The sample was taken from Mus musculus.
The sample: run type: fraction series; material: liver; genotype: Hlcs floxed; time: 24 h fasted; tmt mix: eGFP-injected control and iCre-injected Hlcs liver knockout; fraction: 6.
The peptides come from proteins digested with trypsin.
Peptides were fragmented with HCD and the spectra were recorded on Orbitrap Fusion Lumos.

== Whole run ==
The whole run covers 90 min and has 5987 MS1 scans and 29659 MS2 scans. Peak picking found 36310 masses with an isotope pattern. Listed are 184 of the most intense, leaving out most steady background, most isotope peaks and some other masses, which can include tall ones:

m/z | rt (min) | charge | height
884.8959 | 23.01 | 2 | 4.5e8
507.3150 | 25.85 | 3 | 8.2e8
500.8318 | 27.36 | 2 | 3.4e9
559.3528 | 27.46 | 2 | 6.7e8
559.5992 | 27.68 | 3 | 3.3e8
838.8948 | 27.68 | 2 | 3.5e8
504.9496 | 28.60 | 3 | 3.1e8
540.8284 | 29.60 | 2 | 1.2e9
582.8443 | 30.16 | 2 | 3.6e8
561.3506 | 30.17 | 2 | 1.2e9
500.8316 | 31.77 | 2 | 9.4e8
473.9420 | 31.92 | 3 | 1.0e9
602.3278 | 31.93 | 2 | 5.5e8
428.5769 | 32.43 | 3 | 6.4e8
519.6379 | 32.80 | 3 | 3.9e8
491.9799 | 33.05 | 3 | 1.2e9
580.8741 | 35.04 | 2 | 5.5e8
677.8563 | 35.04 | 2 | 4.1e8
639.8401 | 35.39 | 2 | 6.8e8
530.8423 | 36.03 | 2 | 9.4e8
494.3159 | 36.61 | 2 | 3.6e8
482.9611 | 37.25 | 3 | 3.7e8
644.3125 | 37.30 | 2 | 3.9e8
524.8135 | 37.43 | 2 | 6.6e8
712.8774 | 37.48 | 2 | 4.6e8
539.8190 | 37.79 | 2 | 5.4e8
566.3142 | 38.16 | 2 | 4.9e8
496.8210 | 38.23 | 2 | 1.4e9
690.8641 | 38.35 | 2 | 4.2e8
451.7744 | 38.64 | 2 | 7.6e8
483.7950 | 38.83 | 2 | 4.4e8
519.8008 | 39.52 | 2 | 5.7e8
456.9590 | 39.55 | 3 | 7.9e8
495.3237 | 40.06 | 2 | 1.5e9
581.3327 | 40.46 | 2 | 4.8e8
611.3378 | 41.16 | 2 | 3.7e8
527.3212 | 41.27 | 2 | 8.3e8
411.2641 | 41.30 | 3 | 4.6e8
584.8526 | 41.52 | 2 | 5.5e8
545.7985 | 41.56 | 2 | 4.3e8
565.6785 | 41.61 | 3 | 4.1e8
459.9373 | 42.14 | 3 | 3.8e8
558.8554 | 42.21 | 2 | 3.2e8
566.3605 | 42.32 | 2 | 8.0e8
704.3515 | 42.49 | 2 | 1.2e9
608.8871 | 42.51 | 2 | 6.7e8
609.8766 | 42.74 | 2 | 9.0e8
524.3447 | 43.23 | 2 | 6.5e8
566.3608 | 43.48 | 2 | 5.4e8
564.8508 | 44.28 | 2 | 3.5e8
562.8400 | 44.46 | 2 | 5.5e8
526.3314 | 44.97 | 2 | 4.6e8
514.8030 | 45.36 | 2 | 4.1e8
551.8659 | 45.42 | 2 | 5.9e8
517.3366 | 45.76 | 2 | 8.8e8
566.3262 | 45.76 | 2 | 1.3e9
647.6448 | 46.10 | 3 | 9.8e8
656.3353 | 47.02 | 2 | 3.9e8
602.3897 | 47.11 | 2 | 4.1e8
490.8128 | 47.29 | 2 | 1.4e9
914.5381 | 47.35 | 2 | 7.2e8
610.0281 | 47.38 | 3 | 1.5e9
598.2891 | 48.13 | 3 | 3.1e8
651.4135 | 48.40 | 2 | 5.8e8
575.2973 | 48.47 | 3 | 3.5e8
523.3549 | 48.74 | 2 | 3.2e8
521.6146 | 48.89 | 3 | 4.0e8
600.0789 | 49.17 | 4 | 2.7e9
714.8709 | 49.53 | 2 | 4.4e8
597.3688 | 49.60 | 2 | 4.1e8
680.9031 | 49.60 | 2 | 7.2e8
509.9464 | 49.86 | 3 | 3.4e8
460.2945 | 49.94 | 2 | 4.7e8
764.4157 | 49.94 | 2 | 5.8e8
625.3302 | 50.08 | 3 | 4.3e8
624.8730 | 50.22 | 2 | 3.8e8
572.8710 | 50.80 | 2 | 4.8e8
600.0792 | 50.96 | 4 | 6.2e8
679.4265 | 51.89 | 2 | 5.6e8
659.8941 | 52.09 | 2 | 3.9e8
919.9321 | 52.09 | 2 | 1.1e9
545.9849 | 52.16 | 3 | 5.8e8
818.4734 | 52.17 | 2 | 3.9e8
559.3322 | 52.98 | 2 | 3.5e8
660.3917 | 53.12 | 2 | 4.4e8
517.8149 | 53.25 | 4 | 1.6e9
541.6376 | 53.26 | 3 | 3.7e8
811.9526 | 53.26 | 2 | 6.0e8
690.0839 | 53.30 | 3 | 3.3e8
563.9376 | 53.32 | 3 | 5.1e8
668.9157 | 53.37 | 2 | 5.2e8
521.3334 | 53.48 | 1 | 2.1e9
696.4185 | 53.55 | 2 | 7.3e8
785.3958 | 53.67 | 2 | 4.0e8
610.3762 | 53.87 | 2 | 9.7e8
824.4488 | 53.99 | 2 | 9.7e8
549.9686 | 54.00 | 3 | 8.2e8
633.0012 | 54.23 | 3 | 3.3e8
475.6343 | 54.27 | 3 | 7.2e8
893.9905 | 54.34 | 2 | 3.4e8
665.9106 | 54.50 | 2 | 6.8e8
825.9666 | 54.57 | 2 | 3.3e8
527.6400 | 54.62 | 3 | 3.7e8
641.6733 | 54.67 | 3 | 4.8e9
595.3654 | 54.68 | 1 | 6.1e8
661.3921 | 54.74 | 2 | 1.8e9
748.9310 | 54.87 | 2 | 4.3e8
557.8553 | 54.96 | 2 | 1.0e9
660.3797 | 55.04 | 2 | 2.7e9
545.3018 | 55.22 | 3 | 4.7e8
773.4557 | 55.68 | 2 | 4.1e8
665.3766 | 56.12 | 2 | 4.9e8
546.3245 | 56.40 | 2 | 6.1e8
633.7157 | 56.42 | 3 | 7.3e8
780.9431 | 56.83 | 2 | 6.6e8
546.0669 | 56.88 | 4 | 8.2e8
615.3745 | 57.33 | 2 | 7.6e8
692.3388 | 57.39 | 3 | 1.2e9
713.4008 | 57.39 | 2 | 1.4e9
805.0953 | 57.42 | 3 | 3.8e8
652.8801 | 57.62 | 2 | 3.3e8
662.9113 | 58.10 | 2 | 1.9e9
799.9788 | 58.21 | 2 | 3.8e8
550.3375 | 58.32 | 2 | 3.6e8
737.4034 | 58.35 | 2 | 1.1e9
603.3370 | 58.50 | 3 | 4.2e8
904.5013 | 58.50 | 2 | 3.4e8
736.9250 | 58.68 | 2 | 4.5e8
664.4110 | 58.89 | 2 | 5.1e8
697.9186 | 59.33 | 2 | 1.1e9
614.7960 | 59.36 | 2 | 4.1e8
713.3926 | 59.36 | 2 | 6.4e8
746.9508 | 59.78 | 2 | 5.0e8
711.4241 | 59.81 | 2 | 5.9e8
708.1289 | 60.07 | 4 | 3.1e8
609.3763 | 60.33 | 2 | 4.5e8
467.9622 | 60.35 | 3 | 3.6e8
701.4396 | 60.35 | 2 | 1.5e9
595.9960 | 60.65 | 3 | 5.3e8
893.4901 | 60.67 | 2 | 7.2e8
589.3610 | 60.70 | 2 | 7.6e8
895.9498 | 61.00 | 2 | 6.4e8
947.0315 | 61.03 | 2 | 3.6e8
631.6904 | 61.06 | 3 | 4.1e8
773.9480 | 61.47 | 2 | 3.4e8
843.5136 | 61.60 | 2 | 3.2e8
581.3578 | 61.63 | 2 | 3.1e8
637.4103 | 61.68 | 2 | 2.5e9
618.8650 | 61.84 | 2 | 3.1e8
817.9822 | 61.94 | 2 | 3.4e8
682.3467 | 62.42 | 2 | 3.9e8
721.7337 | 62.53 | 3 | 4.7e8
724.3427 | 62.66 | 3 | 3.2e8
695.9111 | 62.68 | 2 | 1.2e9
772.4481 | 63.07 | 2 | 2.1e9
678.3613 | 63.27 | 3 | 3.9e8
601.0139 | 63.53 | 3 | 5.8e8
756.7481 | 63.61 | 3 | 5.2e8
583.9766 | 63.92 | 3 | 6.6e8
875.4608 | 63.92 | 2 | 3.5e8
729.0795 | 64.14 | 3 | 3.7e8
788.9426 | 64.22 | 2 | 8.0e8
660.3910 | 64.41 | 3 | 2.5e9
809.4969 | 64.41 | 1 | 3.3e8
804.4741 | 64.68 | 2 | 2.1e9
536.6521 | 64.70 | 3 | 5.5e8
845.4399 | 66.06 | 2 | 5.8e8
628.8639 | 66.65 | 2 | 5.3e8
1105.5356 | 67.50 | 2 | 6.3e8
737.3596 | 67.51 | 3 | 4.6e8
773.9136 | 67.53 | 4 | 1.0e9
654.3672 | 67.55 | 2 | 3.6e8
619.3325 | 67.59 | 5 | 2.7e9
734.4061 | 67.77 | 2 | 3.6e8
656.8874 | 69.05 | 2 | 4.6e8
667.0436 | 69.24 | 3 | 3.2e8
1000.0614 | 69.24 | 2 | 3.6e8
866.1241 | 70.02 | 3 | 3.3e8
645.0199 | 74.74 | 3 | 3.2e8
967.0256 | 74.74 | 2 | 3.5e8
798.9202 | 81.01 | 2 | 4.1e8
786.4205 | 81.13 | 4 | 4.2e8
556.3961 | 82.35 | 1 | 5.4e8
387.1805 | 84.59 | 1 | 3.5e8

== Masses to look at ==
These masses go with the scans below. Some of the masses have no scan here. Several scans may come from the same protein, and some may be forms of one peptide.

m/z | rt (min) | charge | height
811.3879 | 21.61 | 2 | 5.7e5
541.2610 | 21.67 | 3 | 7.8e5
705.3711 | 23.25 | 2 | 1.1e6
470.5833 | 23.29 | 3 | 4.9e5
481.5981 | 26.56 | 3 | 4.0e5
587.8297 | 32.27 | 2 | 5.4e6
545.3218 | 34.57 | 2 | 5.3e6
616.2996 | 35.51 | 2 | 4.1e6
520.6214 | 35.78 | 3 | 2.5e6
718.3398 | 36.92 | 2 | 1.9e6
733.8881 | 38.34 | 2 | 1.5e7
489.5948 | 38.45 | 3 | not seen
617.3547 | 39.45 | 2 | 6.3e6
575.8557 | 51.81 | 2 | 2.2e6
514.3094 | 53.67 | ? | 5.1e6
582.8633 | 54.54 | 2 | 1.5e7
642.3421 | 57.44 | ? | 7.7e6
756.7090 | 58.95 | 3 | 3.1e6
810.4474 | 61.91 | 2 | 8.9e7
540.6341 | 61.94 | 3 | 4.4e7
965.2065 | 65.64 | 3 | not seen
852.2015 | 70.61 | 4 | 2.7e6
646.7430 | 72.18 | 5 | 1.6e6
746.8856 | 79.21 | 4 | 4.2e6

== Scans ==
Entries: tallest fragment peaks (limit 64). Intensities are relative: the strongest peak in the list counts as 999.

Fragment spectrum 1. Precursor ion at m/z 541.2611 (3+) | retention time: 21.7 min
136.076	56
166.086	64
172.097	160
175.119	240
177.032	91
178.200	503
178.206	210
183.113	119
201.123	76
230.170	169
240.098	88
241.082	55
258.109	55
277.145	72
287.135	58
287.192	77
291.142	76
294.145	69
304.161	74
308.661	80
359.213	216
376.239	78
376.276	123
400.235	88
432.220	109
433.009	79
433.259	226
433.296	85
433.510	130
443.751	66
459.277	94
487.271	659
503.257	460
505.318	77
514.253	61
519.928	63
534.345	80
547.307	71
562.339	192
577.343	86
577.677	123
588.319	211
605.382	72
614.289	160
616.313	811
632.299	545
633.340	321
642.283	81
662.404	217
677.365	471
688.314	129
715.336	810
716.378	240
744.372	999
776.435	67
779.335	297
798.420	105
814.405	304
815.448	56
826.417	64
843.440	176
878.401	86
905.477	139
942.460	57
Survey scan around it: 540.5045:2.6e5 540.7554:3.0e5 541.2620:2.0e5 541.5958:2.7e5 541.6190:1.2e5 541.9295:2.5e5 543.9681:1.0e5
Best hit: [+229.1629]-EQEQVM[+15.9949]EAQER
Estimated probability: 99%
From: Guanylate-binding protein 3 (Gbp3, Q61107)
Interpreted peaks: y1 (175.119), intact tag (230.170), internal QE-H2O (240.098), internal QE (258.109), y2-NH3 (287.135), y2 (304.161), b1 (359.213), y3 (432.220), a2 (459.277), b2 (487.271), y4 (503.257), precursor-CH4SO 3+ (519.928), a3 (588.319), y5-H2O (614.289), b3 (616.313), y5 (632.299), y6-CH4SO (715.336), a4 (716.378), b4 (744.372), y6 (779.335), y7-CH4SO (814.405), a5 (815.448), b5-NH3 (826.417), b5 (843.440), y7 (878.401), y8-CH4SO (942.460)

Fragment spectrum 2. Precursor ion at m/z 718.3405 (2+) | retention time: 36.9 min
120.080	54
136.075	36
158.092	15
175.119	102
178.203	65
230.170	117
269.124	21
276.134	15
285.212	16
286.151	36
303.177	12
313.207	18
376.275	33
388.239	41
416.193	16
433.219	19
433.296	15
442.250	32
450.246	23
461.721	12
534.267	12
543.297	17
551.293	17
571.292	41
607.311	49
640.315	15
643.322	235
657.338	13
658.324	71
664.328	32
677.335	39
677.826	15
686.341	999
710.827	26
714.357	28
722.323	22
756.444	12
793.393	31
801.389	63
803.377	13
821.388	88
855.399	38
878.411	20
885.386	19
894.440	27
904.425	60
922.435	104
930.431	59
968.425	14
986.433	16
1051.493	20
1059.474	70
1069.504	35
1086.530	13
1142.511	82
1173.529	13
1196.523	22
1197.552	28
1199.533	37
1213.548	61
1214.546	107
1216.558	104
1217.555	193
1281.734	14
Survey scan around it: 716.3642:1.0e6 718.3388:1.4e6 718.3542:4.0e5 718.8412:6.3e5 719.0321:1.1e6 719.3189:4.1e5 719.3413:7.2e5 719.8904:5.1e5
Best hit: [+229.1629]-M[+15.9949]EESYTFQR
Estimated probability: 99%
From: Isoform 2 of Protein mono-ADP-ribosyltransferase PARP9 (Parp9, Q8CAS9-2) (or a close relative)
Interpreted peaks: imm(F) (120.080), imm(Y) (136.075), y1-NH3 (158.092), y1 (175.119), intact tag (230.170), y2-NH3 (286.151), y2 (303.177), y3-NH3 (433.219), b2-CH4SO (442.250), y3 (450.246), y4-NH3 (534.267), y4 (551.293), b3-CH4SO (571.292), b4-CH4SO (658.324), precursor-CH4SO 2+ (686.341), y5 (714.357), b4 (722.323), y6 (801.389), b5-CH4SO (821.388), b5 (885.386), b6-CH4SO (922.435), y7 (930.431), b6-H2O (968.425), b6 (986.433), y8 (1059.474), b7-CH4SO (1069.504)

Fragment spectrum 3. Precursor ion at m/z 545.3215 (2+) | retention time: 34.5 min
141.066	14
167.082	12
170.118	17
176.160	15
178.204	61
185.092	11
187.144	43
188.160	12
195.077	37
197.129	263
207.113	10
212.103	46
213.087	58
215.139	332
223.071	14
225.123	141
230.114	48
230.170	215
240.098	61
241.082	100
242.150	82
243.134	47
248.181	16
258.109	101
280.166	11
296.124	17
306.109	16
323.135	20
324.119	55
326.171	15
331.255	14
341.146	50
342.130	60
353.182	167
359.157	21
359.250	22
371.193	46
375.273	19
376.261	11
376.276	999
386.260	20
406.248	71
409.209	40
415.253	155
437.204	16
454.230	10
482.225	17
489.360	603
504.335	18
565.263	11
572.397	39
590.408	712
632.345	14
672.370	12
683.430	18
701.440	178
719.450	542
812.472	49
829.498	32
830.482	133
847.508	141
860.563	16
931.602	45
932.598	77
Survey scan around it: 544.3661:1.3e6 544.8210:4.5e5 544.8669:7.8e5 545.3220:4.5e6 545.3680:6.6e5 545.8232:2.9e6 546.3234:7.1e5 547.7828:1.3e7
Best hit: ELQETLK[+229.1629]
Estimated probability: 50%
Also possible: ELQETIK[+229.1629] (50%)
Mass alone cannot separate the I and L versions.
From: FAST kinase domain-containing protein 4 (Tbrg4, Q91YM4) (or a close relative)
Interpreted peaks for the leading candidate: a2 (215.139), b2-H2O (225.123), internal QE-CO (230.114), intact tag (230.170), internal QE-H2O (240.098), internal LQ (242.150), b2 (243.134), internal QE (258.109), internal QET-H2O (341.146), b3-H2O (353.182), internal QET (359.157), y1-NH3 (359.250), b3 (371.193), y1 (376.276), y5-H2O 2+ (415.253), b4-H2O (482.225), y2 (489.360), y3-H2O (572.397), y3 (590.408), y4-H2O (701.440), y4 (719.450), y5-H2O (829.498), y5-NH3 (830.482), y5 (847.508)

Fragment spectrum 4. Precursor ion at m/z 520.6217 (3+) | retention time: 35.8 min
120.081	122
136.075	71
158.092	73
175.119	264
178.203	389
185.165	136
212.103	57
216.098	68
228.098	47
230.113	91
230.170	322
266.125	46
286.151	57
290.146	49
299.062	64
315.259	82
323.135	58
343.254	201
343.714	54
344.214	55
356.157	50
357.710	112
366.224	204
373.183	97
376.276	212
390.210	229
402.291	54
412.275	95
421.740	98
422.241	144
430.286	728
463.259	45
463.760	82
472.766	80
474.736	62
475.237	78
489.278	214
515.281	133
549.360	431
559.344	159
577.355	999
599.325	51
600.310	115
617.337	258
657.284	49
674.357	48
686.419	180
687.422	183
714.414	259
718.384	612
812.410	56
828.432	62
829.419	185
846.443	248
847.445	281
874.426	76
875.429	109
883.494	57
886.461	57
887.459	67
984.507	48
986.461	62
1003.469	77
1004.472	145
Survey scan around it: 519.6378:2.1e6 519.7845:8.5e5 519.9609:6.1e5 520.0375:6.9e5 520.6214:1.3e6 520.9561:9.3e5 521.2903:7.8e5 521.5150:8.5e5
Best hit: [+229.1629]-LSFHQTQVSQR
Estimated probability: 99%
From: FAST kinase domain-containing protein 4 (Tbrg4, Q91YM4)
Interpreted peaks: imm(F) (120.081), y1-NH3 (158.092), y1 (175.119), internal QT-H2O (212.103), internal SQ (216.098), internal QT (230.113), intact tag (230.170), internal HQ (266.125), y2-NH3 (286.151), a1 (315.259), b1 (343.254), b4 2+ (357.710), y3-NH3 (373.183), y3 (390.210), a2 (402.291), b2-H2O (412.275), b5 2+ (421.740), b2 (430.286), b6-H2O 2+ (463.259), y4 (489.278), a3 (549.360), b3-H2O (559.344), b3 (577.355), y5-H2O (599.325), y5-NH3 (600.310), y5 (617.337), a4 (686.419), b4 (714.414), y6 (718.384), y7-H2O (828.432), y7-NH3 (829.419), y7 (846.443)

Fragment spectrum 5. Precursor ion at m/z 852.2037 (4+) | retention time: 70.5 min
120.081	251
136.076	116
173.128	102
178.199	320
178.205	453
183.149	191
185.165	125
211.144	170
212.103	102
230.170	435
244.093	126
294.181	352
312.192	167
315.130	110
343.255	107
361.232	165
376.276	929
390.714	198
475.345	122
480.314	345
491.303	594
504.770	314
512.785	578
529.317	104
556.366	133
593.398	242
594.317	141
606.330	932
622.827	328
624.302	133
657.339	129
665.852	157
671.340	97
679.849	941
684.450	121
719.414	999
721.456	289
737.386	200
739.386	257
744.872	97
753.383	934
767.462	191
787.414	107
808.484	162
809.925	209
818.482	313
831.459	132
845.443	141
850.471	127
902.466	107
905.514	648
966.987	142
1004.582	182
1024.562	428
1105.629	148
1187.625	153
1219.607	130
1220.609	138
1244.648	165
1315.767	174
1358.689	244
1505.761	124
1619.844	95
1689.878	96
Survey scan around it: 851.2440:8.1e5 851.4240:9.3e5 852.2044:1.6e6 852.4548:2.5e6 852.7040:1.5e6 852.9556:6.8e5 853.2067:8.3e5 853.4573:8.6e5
Best hit: [+229.1629]-LHLQSTDYGNFLANEASPLTVSVIDDK[+229.1629]
Estimated probability: 99%
From: V-type proton ATPase subunit d 1 (Atp6v0d1, P51863)
Interpreted peaks: imm(F) (120.081), imm(Y) (136.076), internal PL-CO (183.149), internal PL (211.144), intact tag (230.170), internal NE (244.093), internal PLT-H2O (294.181), internal PLT (312.192), internal ANE (315.130), b1 (343.255), b4 2+ (361.232), y1 (376.276), b2 (480.314), y2 (491.303), b7 2+ (512.785), b3 (593.398), b8 2+ (594.317), y3 (606.330), b9 2+ (622.827), b10-NH3 2+ (671.340), b10 2+ (679.849), y4 (719.414), b4 (721.456), b11-NH3 2+ (744.872), b11 2+ (753.383), b5 (808.484), b12 2+ (809.925), y5 (818.482), b13 2+ (845.443), b14 2+ (902.466), y6 (905.514), b15 2+ (966.987), y7 (1004.582), b7 (1024.562), y8 (1105.629), b8 (1187.625), b9 (1244.648), y10 (1315.767), b10 (1358.689), b11 (1505.761), b13 (1689.878)

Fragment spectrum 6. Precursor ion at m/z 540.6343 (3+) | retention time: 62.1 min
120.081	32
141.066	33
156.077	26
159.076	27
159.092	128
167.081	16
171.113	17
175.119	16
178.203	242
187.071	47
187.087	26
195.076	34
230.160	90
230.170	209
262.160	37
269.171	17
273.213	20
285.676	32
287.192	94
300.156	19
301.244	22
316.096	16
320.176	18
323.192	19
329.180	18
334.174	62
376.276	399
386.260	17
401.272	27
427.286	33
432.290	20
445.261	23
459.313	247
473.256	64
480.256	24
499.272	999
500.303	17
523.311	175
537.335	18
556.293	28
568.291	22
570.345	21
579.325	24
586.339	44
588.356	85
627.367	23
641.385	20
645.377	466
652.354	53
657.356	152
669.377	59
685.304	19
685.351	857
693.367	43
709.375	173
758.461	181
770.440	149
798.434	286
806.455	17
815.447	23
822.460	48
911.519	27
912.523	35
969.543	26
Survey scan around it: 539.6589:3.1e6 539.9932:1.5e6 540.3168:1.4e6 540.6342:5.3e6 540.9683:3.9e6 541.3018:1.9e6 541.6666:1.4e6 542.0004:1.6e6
Best hit: [+229.1629]-GPDWILGEM[+15.9949]K[+229.1629]
Estimated probability: 99%
From: NADH dehydrogenase [ubiquinone] flavoprotein 1, mitochondrial (Ndufv1, Q91YT0)
Interpreted peaks: internal GE-CO (159.076), imm(W) (159.092), internal LG (171.113), internal GE (187.071), y2-CH4SO 2+ (230.160), intact tag (230.170), y2 2+ (262.160), b1 (287.192), internal LGE (300.156), y1 (376.276), y2-CH4SO (459.313), b3 (499.272), y2 (523.311), y3-CH4SO (588.356), y4-CH4SO (645.377), y3 (652.354), a4 (657.356), b4 (685.351), y4 (709.375), y5-CH4SO (758.461), a5 (770.440), b5 (798.434), y5 (822.460), b6 (911.519)
Another precursor seems to contribute: [+229.1629]-DGALTQLNVAFSR [z=3] - y1 (175.119), b3 (473.256), y4 (480.256), y5 (579.325), b4 (586.339), y6 (693.367), y7 (806.455), b6 (815.447)

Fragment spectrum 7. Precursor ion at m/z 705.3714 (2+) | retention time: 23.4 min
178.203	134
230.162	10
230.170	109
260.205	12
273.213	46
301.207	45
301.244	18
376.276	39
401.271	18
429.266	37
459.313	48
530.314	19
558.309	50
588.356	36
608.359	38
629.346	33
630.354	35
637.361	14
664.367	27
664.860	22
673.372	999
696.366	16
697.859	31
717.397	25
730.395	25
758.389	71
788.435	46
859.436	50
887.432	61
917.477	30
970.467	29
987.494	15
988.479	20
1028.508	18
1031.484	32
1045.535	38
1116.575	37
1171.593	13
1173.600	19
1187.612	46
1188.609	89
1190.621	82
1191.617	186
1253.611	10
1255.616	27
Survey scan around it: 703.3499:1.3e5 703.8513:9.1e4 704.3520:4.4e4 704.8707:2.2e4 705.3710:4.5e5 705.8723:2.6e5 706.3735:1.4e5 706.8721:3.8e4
Best hit: [+229.1629]-AQEAEEM[+15.9949]K[+229.1629]
Estimated probability: 99%
From: Torsin-1A-interacting protein 1 (Tor1aip1, Q921T2)
Interpreted peaks: intact tag (230.170), a1 (273.213), b1 (301.207), y1 (376.276), a2 (401.271), b2 (429.266), y2-CH4SO (459.313), a3 (530.314), b3 (558.309), y3-CH4SO (588.356), b4 (629.346), precursor-CH4SO 2+ (673.372), precursor-H2O 2+ (696.366), y4-CH4SO (717.397), a5 (730.395), b5 (758.389), y5-CH4SO (788.435), a6 (859.436), b6 (887.432), y6-CH4SO (917.477), b7-CH4SO (970.467), y7-CH4SO (1045.535)

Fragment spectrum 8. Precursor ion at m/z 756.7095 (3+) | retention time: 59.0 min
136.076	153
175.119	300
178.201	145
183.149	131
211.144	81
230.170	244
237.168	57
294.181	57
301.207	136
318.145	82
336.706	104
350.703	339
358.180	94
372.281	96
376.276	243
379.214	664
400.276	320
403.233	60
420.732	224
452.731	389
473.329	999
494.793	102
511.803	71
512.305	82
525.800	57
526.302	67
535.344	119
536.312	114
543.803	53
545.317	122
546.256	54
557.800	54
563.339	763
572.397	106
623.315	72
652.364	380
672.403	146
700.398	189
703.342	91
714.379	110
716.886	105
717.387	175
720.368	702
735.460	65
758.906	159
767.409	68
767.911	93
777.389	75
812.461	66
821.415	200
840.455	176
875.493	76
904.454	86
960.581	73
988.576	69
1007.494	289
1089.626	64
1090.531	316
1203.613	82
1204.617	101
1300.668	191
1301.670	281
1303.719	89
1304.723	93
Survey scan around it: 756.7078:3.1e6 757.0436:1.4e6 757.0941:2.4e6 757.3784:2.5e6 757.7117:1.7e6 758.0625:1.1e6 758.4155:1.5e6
Best hit: [+229.1629]-AVYHGM[+15.9949]PLM[+15.9949]WTPGYLDR
Estimated probability: 99%
From: Small ribosomal subunit protein mS27 (Mrps27, Q8BK72)
Interpreted peaks: imm(Y) (136.076), y1 (175.119), internal PL-CO (183.149), internal PL (211.144), intact tag (230.170), b1 (301.207), internal PGY (318.145), b4 2+ (350.703), internal M[+15.9949]PL (358.180), a2 (372.281), b5 2+ (379.214), b2 (400.276), y3 (403.233), b6 2+ (452.731), a3 (535.344), internal PGYLD (546.256), b8 2+ (557.800), b3 (563.339), y5 (623.315), a4 (672.403), b4 (700.398), y6-NH3 (703.342), y6 (720.368), y7 (821.415), b6-CH4SO (840.455), b6 (904.454), y8 (1007.494), y9-CH4SO (1090.531), y10-CH4SO (1203.613), y10-CH4SO iso1 (1204.617), y11-CH4SO (1300.668), y11-CH4SO iso1 (1301.670)

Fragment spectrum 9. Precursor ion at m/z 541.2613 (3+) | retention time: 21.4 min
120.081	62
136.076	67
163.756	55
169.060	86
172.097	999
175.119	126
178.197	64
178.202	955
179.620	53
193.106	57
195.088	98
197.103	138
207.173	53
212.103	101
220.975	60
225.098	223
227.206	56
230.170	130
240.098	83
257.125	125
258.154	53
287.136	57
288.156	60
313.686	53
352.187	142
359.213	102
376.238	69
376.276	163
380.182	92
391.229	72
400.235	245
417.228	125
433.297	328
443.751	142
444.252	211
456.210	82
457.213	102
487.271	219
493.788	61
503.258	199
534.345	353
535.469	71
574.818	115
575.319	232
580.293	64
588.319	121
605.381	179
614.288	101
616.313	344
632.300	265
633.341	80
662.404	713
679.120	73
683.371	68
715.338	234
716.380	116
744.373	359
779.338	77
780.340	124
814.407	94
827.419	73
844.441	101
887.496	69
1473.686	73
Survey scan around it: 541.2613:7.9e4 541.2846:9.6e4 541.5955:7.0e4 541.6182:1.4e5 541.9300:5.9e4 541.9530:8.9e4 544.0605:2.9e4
Same precursor as scan 1 and at about the same time. Shared peaks include scan 1's b1, b2, b3, b4, y1, y4, y5 and y6.
Best hit: [+229.1629]-EQEQVM[+15.9949]EAQER
Estimated probability: 99%
From: Guanylate-binding protein 3 (Gbp3, Q61107)
Interpreted peaks: y1 (175.119), intact tag (230.170), y2-NH3 (287.136), b1 (359.213), b2 (487.271), y4 (503.258), a3 (588.319), y5-H2O (614.288), b3 (616.313), y5 (632.300), y6-CH4SO (715.338), a4 (716.380), b4 (744.373), y6 (779.338), y7-CH4SO (814.407)

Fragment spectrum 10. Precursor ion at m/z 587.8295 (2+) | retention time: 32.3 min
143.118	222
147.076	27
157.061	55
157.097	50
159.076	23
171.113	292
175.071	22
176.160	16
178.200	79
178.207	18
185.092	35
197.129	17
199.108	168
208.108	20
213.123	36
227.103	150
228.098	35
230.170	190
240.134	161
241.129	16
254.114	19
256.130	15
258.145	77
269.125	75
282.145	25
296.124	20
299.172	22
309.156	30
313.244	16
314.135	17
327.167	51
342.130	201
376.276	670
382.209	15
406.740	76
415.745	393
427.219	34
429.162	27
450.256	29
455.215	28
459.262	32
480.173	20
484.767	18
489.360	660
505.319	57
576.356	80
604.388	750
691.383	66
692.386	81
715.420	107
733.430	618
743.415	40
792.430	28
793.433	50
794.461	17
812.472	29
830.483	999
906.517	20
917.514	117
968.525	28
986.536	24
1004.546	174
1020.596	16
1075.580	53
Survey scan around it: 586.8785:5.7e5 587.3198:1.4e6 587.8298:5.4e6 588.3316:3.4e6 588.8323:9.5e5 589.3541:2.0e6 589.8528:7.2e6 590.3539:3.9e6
Best hit: VASSPEDLK[+229.1629]
Estimated probability: 99%
From: Small ribosomal subunit protein mS27 (Mrps27, Q8BK72)
Interpreted peaks: a2 (143.118), internal SS-CO (147.076), internal SS-H2O (157.061), internal SP-CO (157.097), internal AS (159.076), b2 (171.113), internal SS (175.071), internal SP (185.092), internal PE-CO (199.108), internal PE (227.103), intact tag (230.170), b3-H2O (240.134), b3 (258.145), internal SPE-H2O (296.124), internal SPE (314.135), b4-H2O (327.167), internal PED (342.130), y1 (376.276), y5-H2O 2+ (406.740), y5 2+ (415.745), internal SPED (429.162), y6-H2O 2+ (450.256), internal PEDL (455.215), y6 2+ (459.262), y2 (489.360), y3 (604.388), y4-H2O (715.420), y4 (733.430), y5-H2O (812.472), y5 (830.483), y6 (917.514), y7-H2O (986.536), y7 (1004.546), y8 (1075.580)

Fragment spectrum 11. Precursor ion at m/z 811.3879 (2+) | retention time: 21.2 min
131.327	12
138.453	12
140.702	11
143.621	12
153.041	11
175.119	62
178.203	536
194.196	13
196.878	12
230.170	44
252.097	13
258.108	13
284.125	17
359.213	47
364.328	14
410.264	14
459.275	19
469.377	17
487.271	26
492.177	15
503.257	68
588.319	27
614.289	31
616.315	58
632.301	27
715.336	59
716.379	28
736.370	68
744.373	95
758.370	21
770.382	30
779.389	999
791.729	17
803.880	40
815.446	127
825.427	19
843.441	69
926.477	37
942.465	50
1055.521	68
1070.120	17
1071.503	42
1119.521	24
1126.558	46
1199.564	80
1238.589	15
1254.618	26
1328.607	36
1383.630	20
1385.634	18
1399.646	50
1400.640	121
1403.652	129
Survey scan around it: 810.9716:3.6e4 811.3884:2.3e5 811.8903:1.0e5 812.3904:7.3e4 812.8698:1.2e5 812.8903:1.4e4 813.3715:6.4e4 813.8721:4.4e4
The same neutral mass as scan 1, at another charge. Shared peaks include that scan's b1, b2, b3, b4, b5, y1, y4 and y5.
Best hit: [+229.1629]-EQEQVM[+15.9949]EAQER
Estimated probability: 99%
From: Guanylate-binding protein 3 (Gbp3, Q61107)
Interpreted peaks: y1 (175.119), intact tag (230.170), b1 (359.213), a2 (459.275), b2 (487.271), y4 (503.257), a3 (588.319), y5-H2O (614.289), b3 (616.315), y5 (632.301), y6-CH4SO (715.336), a4 (716.379), b4 (744.373), precursor-CH4SO 2+ (779.389), a5 (815.446), b5-H2O (825.427), b5 (843.441), b6-CH4SO (926.477), y8-CH4SO (942.465), b7-CH4SO (1055.521), y9-CH4SO (1071.503), b7 (1119.521), b8-CH4SO (1126.558), y10-CH4SO (1199.564), b9-CH4SO (1254.618)

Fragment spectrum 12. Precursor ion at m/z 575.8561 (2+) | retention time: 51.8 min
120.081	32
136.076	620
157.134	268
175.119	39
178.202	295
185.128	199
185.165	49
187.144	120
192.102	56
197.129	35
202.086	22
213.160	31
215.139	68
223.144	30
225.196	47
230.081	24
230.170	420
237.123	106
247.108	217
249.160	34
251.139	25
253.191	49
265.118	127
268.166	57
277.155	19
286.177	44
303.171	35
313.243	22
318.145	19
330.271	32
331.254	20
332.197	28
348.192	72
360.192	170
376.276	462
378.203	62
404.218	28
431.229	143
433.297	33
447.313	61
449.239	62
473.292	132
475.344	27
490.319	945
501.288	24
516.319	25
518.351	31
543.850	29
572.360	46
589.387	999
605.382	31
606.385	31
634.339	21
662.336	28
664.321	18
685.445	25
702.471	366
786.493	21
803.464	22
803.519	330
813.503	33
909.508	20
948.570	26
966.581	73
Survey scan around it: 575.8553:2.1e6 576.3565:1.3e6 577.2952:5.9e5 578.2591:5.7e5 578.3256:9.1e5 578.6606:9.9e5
Best hit: ALYTLVNK[+229.1629]
Estimated probability: 99%
From: Small ribosomal subunit protein mS27 (Mrps27, Q8BK72)
Interpreted peaks: imm(Y) (136.076), a2 (157.134), b2 (185.128), internal LV-CO (185.165), internal TL-CO (187.144), internal TL-H2O (197.129), internal LV (213.160), internal TL (215.139), intact tag (230.170), internal YT-CO (237.123), internal YT-H2O (247.108), internal LY-CO (249.160), internal YT (265.118), internal LY (277.155), b3 (348.192), internal LYT-H2O (360.192), y1 (376.276), internal LYT (378.203), b4-H2O (431.229), b4 (449.239), y2-NH3 (473.292), y2 (490.319), y3-NH3 (572.360), y3 (589.387), y4-NH3 (685.445), y4 (702.471), y5-NH3 (786.493), y5 (803.519), y6-H2O (948.570), y6 (966.581)

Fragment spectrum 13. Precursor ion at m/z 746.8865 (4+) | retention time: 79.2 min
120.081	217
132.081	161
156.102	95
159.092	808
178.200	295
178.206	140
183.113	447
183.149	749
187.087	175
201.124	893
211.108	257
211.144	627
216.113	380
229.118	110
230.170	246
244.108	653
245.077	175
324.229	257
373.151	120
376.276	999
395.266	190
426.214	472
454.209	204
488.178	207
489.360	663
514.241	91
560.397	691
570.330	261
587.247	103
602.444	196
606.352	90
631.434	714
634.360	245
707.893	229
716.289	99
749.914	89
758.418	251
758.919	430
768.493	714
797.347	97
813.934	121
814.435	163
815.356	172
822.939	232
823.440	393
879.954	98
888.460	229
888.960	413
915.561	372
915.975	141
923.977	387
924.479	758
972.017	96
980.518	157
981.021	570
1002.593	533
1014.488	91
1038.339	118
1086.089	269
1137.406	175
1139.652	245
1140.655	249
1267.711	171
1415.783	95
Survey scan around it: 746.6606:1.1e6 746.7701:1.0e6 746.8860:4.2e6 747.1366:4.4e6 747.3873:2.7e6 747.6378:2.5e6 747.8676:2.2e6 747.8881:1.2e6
Best hit: EVGWEDVPIIAMETFGAHSFHAAIK[+229.1629]
Estimated probability: 99%
From: L-serine dehydratase/L-threonine deaminase (Sds, Q8VBT2)
Interpreted peaks: imm(F) (120.081), imm(W) (159.092), internal PI-CO (183.149), a2 (201.124), b2-H2O (211.108), internal PI (211.144), internal GW-CO (216.113), b2 (229.118), intact tag (230.170), internal GW (244.108), internal ED (245.077), internal PII (324.229), internal GWE (373.151), y1 (376.276), internal PIIA (395.266), b4-H2O (454.209), internal GWED (488.178), y2 (489.360), y3 (560.397), y8 2+ (570.330), y4 (631.434), y10 2+ (634.360), y11 2+ (707.893), b6 (716.289), y12 2+ (758.418), y12 2+ iso1 (758.919), y5 (768.493), b7-H2O (797.347), y13-H2O 2+ (813.934), y13-H2O 2+ iso1 (814.435), b7 (815.356), y13 2+ (822.939), y13 2+ iso1 (823.440), y14-NH3 2+ (879.954), y14 2+ (888.460), y14 2+ iso1 (888.960), y6 (915.561), y15 2+ (923.977), y15 2+ iso1 (924.479), y16 2+ (980.518), y7 (1002.593), y8 (1139.652), y8 iso1 (1140.655), y10 (1267.711)

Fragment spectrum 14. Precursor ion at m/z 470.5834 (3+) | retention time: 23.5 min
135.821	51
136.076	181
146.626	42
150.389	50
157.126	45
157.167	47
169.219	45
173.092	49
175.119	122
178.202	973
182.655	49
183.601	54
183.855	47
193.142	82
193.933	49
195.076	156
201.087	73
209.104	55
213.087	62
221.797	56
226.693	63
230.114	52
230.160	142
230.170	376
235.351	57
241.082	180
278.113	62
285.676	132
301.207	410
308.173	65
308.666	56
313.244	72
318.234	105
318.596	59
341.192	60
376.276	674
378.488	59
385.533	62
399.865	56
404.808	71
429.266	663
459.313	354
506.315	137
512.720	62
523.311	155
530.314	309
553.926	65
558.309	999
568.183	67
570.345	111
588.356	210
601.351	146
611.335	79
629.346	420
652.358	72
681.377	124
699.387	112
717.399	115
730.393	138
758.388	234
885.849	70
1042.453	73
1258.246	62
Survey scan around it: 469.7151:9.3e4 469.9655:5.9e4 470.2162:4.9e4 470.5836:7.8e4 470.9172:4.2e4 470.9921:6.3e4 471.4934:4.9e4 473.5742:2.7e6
Same neutral mass as scan 7, in a different charge state and at about the same time. Recurring here: scan 7's b1, b2, b3, b4, b5 and y1.
Best hit: [+229.1629]-AQEAEEM[+15.9949]K[+229.1629]
Estimated probability: 99%
From: Torsin-1A-interacting protein 1 (Tor1aip1, Q921T2)
Interpreted peaks: internal EA-CO (173.092), internal EA (201.087), intact tag (230.170), b1 (301.207), y1 (376.276), b2 (429.266), y2-CH4SO (459.313), y2 (523.311), a3 (530.314), b3 (558.309), y3-CH4SO (588.356), a4 (601.351), b4-H2O (611.335), b4 (629.346), y3 (652.358), y4-CH4SO (717.399), a5 (730.393), b5 (758.388)

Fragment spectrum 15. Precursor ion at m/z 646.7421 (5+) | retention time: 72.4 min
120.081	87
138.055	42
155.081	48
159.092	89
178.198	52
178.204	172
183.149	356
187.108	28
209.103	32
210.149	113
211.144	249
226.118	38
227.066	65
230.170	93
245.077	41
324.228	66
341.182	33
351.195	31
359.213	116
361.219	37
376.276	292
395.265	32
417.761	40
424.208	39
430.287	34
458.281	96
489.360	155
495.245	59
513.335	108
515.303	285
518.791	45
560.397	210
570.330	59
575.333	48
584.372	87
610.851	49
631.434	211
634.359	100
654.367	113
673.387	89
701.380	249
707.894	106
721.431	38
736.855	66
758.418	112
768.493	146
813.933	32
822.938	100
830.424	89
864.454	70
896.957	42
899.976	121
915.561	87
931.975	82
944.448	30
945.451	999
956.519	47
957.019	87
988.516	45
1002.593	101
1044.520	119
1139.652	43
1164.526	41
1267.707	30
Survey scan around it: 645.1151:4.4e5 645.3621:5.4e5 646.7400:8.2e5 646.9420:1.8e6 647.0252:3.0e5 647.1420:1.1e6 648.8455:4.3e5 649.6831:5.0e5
Against scan 13, the neutral mass is about 245.16 Da heavier. The peaks in common include scan 13's y7, y8, y8 2+, y10, y10 2+, y11 2+, y12 2+ and y13 2+.
Best hit: [+229.1629]-EVGWEDVPIIAM[+15.9949]ETFGAHSFHAAIK[+229.1629]
Estimated probability: 99%
From: L-serine dehydratase/L-threonine deaminase (Sds, Q8VBT2)
Interpreted peaks: imm(F) (120.081), imm(W) (159.092), internal PI-CO (183.149), internal AH (209.103), internal PI (211.144), internal ED-H2O (227.066), intact tag (230.170), internal ED (245.077), internal PII (324.228), b1 (359.213), y1 (376.276), internal PIIA (395.265), a2 (430.287), b2 (458.281), y2 (489.360), b3 (515.303), y3 (560.397), y8 2+ (570.330), y4 (631.434), y10 2+ (634.359), a4 (673.387), b4 (701.380), y11 2+ (707.894), y12 2+ (758.418), y5 (768.493), y13-H2O 2+ (813.933), y13 2+ (822.938), b5 (830.424), y15-CH4SO 2+ (899.976), y6 (915.561), y15 2+ (931.975), b6 (945.451), y16-CH4SO 2+ (956.519), y16-CH4SO 2+ iso1 (957.019), y16 2+ (988.516), y7 (1002.593), b7 (1044.520), y8 (1139.652), y10 (1267.707)

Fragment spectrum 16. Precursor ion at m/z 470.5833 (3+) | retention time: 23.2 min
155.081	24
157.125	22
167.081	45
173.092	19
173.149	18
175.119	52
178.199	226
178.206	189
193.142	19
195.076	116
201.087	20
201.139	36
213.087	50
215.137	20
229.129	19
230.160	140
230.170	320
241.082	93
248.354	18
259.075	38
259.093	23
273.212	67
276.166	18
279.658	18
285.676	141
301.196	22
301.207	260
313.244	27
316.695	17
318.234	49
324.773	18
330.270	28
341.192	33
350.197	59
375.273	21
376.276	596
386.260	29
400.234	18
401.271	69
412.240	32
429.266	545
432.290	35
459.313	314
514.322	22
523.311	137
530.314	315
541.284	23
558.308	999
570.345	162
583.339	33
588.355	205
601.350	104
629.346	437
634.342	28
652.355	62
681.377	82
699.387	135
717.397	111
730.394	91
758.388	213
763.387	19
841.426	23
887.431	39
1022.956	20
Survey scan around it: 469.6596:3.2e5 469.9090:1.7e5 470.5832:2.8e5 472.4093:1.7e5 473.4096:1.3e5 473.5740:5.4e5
The same neutral mass as scan 7, at another charge and at about the same time. The peaks in common include that scan's b1, b2, b3, b4, b5, b6 and y1.
Best hit: [+229.1629]-AQEAEEM[+15.9949]K[+229.1629]
Estimated probability: 99%
From: Torsin-1A-interacting protein 1 (Tor1aip1, Q921T2)
Interpreted peaks: internal EA-CO (173.092), internal EA (201.087), intact tag (230.170), internal EE-H2O (241.082), internal EE (259.093), a1 (273.212), b1 (301.207), y1 (376.276), a2 (401.271), b2-NH3 (412.240), b2 (429.266), y2-CH4SO (459.313), y2 (523.311), a3 (530.314), b3-NH3 (541.284), b3 (558.308), y3-CH4SO (588.355), a4 (601.350), b4 (629.346), y3-H2O (634.342), y3 (652.355), y4-CH4SO (717.397), a5 (730.394), b5 (758.388), y4-H2O (763.387), b6 (887.431)

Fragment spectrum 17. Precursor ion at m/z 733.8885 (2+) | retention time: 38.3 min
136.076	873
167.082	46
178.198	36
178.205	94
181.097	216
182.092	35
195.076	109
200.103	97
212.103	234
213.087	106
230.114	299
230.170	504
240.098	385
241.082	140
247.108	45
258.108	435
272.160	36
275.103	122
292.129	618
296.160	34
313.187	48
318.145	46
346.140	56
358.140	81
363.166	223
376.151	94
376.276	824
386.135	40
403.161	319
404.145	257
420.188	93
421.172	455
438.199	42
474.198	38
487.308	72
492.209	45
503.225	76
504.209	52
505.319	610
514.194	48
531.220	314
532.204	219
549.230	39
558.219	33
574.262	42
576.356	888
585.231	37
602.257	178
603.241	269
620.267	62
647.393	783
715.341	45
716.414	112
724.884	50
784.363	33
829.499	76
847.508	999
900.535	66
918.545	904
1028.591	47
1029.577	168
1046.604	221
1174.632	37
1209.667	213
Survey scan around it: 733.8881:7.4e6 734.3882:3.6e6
Best hit: QEYQALSAAEK[+229.1629]
Estimated probability: 99%
From: Small ribosomal subunit protein mS27 (Mrps27, Q8BK72)
Interpreted peaks: imm(Y) (136.076), internal QA (200.103), a2 (230.114), intact tag (230.170), b2-H2O (240.098), b2-NH3 (241.082), b2 (258.108), internal ALS (272.160), internal YQ (292.129), internal QAL (313.187), internal YQA (363.166), y1 (376.276), b3-H2O (403.161), b3-NH3 (404.145), b3 (421.172), y2-H2O (487.308), internal EYQA (492.209), y2 (505.319), b4-H2O (531.220), b4-NH3 (532.204), b4 (549.230), y3 (576.356), b5-H2O (602.257), b5-NH3 (603.241), b5 (620.267), y4 (647.393), b6-H2O (715.341), y5-H2O (716.414), precursor-H2O 2+ (724.884), y6-H2O (829.499), y6 (847.508), y7-H2O (900.535), y7 (918.545), y8-H2O (1028.591), y8-NH3 (1029.577), y8 (1046.604), y9 (1209.667)

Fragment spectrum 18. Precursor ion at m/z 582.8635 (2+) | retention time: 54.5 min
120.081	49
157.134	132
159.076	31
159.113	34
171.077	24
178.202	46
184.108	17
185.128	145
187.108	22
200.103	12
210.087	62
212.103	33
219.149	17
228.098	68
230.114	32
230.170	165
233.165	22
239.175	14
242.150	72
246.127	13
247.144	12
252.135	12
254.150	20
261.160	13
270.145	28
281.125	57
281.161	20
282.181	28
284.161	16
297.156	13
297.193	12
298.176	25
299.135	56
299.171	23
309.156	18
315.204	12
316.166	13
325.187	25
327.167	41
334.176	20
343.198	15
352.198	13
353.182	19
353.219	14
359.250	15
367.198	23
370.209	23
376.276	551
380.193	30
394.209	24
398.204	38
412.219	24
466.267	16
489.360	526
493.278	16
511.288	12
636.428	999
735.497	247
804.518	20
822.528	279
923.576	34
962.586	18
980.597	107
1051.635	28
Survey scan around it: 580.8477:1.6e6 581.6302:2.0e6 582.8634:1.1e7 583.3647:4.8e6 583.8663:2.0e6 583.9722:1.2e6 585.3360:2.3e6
Best hit: LAGTSVFLK[+229.1629]
Estimated probability: 99%
From: L-serine dehydratase/L-threonine deaminase (Sds, Q8VBT2)
Interpreted peaks: imm(F) (120.081), a2 (157.134), internal GT (159.076), internal SV-CO (159.113), b2 (185.128), internal SV (187.108), internal AGT-H2O (212.103), internal VF-CO (219.149), internal AGT (230.114), intact tag (230.170), internal FL-CO (233.165), b3 (242.150), internal VF (247.144), internal FL (261.160), a4 (315.204), internal SVF-H2O (316.166), b4-H2O (325.187), internal SVF (334.176), b4 (343.198), y1-NH3 (359.250), y1 (376.276), b5-H2O (412.219), y2 (489.360), b6-H2O (511.288), y3 (636.428), y4 (735.497), y5-H2O (804.518), y5 (822.528), y6 (923.576), y7-H2O (962.586), y7 (980.597), y8 (1051.635)

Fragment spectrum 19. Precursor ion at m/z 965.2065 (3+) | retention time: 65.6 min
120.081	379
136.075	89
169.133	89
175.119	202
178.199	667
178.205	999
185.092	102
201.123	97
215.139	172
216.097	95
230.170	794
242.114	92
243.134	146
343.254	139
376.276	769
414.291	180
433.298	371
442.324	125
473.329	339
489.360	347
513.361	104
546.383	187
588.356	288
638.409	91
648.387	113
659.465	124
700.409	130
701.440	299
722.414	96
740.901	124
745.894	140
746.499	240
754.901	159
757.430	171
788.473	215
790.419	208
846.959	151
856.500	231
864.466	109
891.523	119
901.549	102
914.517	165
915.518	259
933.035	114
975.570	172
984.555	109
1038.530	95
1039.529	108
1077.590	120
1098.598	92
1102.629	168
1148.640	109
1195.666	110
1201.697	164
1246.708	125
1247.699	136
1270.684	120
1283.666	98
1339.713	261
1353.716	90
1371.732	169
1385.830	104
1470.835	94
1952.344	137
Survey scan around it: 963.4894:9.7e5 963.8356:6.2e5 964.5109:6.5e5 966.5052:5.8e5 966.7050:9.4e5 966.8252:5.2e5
Best hit: [+229.1629]-LVEEGVQNATTHAIVNSISPDLK[+229.1629]
Estimated probability: 99%
From: Protein mono-ADP-ribosyltransferase PARP14 (Parp14, Q2EMV9)
Interpreted peaks: intact tag (230.170), b1 (343.254), y1 (376.276), b2 (442.324), y2 (489.360), b4 (700.409), y4 (701.440), b12-H2O 2+ (745.894), b12 2+ (754.901), b5 (757.430), y5 (788.473), b13 2+ (790.419), b14 2+ (846.959), b6 (856.500), y6 (901.549), b7 (984.555), b8 (1098.598), y8 (1102.629), y9 (1201.697), b10 (1270.684), b11-H2O (1353.716), b11 (1371.732), y11 (1385.830)

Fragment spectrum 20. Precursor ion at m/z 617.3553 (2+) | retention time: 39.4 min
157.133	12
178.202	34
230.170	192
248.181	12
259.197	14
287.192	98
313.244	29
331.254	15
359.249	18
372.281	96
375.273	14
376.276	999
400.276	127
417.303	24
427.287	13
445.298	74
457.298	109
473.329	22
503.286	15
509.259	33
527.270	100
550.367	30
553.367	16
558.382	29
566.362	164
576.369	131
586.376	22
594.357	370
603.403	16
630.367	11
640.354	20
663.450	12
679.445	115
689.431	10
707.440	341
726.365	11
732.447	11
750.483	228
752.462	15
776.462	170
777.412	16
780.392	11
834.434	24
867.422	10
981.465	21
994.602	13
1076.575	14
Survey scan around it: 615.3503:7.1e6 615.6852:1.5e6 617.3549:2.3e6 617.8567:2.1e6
Best hit: [+229.1629]-GIGHLC[+47.9847]K[+229.1629]
Estimated probability: 90%
From: L-serine dehydratase/L-threonine deaminase (Sds, Q8VBT2)
Interpreted peaks: intact tag (230.170), a1 (259.197), b1 (287.192), y1-NH3 (359.249), a2 (372.281), y1 (376.276), b2 (400.276), b3 (457.298), y2-H2O (509.259), y2 (527.270), a4 (566.362), b4 (594.357), y3 (640.354), a5 (679.445), b5-H2O (689.431), b5 (707.440), y4 (777.412), y5 (834.434)

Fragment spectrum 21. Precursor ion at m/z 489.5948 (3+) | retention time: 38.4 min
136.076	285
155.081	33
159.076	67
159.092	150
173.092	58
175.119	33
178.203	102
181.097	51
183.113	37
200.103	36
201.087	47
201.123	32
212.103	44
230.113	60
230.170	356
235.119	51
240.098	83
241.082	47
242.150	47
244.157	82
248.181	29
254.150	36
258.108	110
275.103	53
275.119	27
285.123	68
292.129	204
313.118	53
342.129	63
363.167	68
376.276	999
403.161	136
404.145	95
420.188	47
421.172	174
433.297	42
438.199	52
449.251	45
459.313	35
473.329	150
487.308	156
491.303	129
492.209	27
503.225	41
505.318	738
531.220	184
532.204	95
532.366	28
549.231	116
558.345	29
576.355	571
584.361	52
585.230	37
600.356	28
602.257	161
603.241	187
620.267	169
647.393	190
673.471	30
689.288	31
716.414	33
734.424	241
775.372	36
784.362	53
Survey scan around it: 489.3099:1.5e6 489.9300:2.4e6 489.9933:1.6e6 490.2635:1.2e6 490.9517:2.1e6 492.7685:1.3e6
Same neutral mass as scan 17, at another charge and at about the same time. The peaks in common include that scan's b2, b3, b4, b5, y1, y2, y3 and y4.
Best hit: QEYQALSAAEK[+229.1629]
Estimated probability: 99%
From: Small ribosomal subunit protein mS27 (Mrps27, Q8BK72)
Interpreted peaks: imm(Y) (136.076), internal SA (159.076), internal AE-CO (173.092), internal LS-H2O (183.113), internal QA (200.103), internal AE (201.087), internal LS (201.123), a2 (230.113), intact tag (230.170), b2-H2O (240.098), b2-NH3 (241.082), y2-H2O 2+ (244.157), b2 (258.108), internal YQ (292.129), internal YQA (363.167), y1 (376.276), b3-H2O (403.161), b3-NH3 (404.145), b3 (421.172), y2-H2O (487.308), internal EYQA (492.209), y2 (505.318), b4-H2O (531.220), b4-NH3 (532.204), b4 (549.231), y3-H2O (558.345), y3 (576.355), b5-H2O (602.257), b5-NH3 (603.241), b5 (620.267), y4 (647.393), y5-H2O (716.414), y5 (734.424)

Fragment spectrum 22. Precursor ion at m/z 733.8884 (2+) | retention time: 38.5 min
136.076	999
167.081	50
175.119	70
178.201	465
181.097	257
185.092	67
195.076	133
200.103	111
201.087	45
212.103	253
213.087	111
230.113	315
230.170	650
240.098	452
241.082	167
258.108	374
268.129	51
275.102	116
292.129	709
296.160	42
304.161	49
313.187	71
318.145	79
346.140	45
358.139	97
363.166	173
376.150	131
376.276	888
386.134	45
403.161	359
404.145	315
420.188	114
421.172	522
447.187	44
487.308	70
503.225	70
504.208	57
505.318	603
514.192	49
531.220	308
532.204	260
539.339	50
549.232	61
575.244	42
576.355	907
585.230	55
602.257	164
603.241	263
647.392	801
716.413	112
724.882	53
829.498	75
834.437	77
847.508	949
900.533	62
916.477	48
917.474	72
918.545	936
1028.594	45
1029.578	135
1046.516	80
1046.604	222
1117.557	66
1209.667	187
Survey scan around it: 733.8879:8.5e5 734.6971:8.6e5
Same precursor as scan 17 and at about the same time. The peaks in common include that scan's y1, y2, y3, y4, y6, y7, y8 and y9.
Best hit: QEYQALSAAEK[+229.1629]
Estimated probability: 99%
From: Small ribosomal subunit protein mS27 (Mrps27, Q8BK72)
Interpreted peaks: imm(Y) (136.076), internal QA (200.103), internal AE (201.087), a2 (230.113), intact tag (230.170), b2-H2O (240.098), b2-NH3 (241.082), b2 (258.108), internal YQ (292.129), internal QAL (313.187), internal YQA (363.166), y1 (376.276), b3-H2O (403.161), b3-NH3 (404.145), b3 (421.172), y2-H2O (487.308), y2 (505.318), b4-H2O (531.220), b4-NH3 (532.204), b4 (549.232), y3 (576.355), b5-H2O (602.257), b5-NH3 (603.241), y4 (647.392), y5-H2O (716.413), precursor-H2O 2+ (724.882), y6-H2O (829.498), y6 (847.508), y7-H2O (900.533), y7 (918.545), y8-H2O (1028.594), y8-NH3 (1029.578), y8 (1046.604), y9 (1209.667)

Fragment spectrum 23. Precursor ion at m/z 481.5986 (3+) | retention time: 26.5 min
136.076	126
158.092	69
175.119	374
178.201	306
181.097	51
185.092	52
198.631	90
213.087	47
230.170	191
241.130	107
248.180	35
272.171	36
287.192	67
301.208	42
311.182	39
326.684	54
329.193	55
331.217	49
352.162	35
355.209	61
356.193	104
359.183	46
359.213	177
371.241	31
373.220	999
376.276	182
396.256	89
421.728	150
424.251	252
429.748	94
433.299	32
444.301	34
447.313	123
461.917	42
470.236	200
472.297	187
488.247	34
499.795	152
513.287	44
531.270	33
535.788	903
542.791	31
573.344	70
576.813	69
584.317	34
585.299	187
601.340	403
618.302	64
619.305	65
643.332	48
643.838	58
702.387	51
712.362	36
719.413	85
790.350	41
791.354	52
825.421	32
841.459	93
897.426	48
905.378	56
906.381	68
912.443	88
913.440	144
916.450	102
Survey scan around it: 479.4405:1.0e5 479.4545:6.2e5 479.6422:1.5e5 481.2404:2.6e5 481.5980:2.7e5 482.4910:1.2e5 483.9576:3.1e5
Best hit: [+229.1629]-ELETRPDPTR
Estimated probability: 99%
From: Myeloid differentiation primary response protein MyD88 (Myd88, P22366)
Interpreted peaks: y1-NH3 (158.092), y1 (175.119), internal PD-CO (185.092), internal PD (213.087), intact tag (230.170), a1 (331.217), y3-H2O (355.209), y3-NH3 (356.193), b1 (359.213), y3 (373.220), y7 2+ (421.728), b5 2+ (429.748), a2 (444.301), y4-H2O (470.236), b2 (472.297), y4 (488.247), b7 2+ (535.788), y9 2+ (542.791), a3 (573.344), b8 2+ (584.317), y5 (585.299), b3 (601.340), b4 (702.387), y7-NH3 (825.421), b5-NH3 (841.459)

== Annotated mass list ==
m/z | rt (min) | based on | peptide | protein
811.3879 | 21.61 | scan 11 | [+229.1629]-EQEQVM[+15.9949]EAQER | Gbp3
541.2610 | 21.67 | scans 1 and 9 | [+229.1629]-EQEQVM[+15.9949]EAQER | Gbp3
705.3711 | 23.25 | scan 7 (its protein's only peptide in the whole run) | [+229.1629]-AQEAEEM[+15.9949]K[+229.1629] | Tor1aip1 (rests on one peptide)
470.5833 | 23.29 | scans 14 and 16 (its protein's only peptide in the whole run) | [+229.1629]-AQEAEEM[+15.9949]K[+229.1629] | Tor1aip1 (rests on one peptide)
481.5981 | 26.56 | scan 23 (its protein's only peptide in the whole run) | [+229.1629]-ELETRPDPTR | Myd88 (rests on one peptide)
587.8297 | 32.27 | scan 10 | VASSPEDLK[+229.1629] | Mrps27
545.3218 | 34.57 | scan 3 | ELQETLK[+229.1629] (I or L uncertain) | Tbrg4 (or a close relative)
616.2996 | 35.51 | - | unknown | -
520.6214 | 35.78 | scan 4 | [+229.1629]-LSFHQTQVSQR | Tbrg4
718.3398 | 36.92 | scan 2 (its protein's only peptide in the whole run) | [+229.1629]-M[+15.9949]EESYTFQR | Parp9 (or a close relative) (rests on one peptide)
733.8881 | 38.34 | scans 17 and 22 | QEYQALSAAEK[+229.1629] | Mrps27
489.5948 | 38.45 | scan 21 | QEYQALSAAEK[+229.1629] | Mrps27
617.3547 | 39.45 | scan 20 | [+229.1629]-GIGHLC[+47.9847]K[+229.1629] | Sds
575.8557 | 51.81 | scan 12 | ALYTLVNK[+229.1629] | Mrps27
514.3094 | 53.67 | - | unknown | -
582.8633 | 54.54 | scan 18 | LAGTSVFLK[+229.1629] | Sds
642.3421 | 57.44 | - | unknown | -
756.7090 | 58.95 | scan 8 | [+229.1629]-AVYHGM[+15.9949]PLM[+15.9949]WTPGYLDR | Mrps27
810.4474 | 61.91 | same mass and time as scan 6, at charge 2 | [+229.1629]-GPDWILGEM[+15.9949]K[+229.1629] | Ndufv1
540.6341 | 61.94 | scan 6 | [+229.1629]-GPDWILGEM[+15.9949]K[+229.1629] | Ndufv1
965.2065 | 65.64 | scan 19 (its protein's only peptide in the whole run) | [+229.1629]-LVEEGVQNATTHAIVNSISPDLK[+229.1629] | Parp14 (rests on one peptide)
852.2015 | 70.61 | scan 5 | [+229.1629]-LHLQSTDYGNFLANEASPLTVSVIDDK[+229.1629] | Atp6v0d1
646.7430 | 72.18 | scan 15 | [+229.1629]-EVGWEDVPIIAM[+15.9949]ETFGAHSFHAAIK[+229.1629] | Sds
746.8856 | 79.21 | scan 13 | EVGWEDVPIIAMETFGAHSFHAAIK[+229.1629] | Sds

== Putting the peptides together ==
- Scans 3 and 4: 2 peptides of FAST kinase domain-containing protein 4 (Tbrg4, Q91YM4). These scans cover residues 303-313 and 494-500 of its 630 residues. 1 of the peptides could also come from a close relative.
- Scans 8, 10, 12, 17, 21 and 22: 4 peptides of Small ribosomal subunit protein mS27 (Mrps27, Q8BK72). These scans cover residues 125-132, 242-258, 266-274 and 403-413 of its 415 residues.
- Scans 13, 15, 18 and 20: 3 peptides of L-serine dehydratase/L-threonine deaminase (Sds, Q8VBT2). These scans cover residues 22-30, 44-50 and 182-206 of its 327 residues.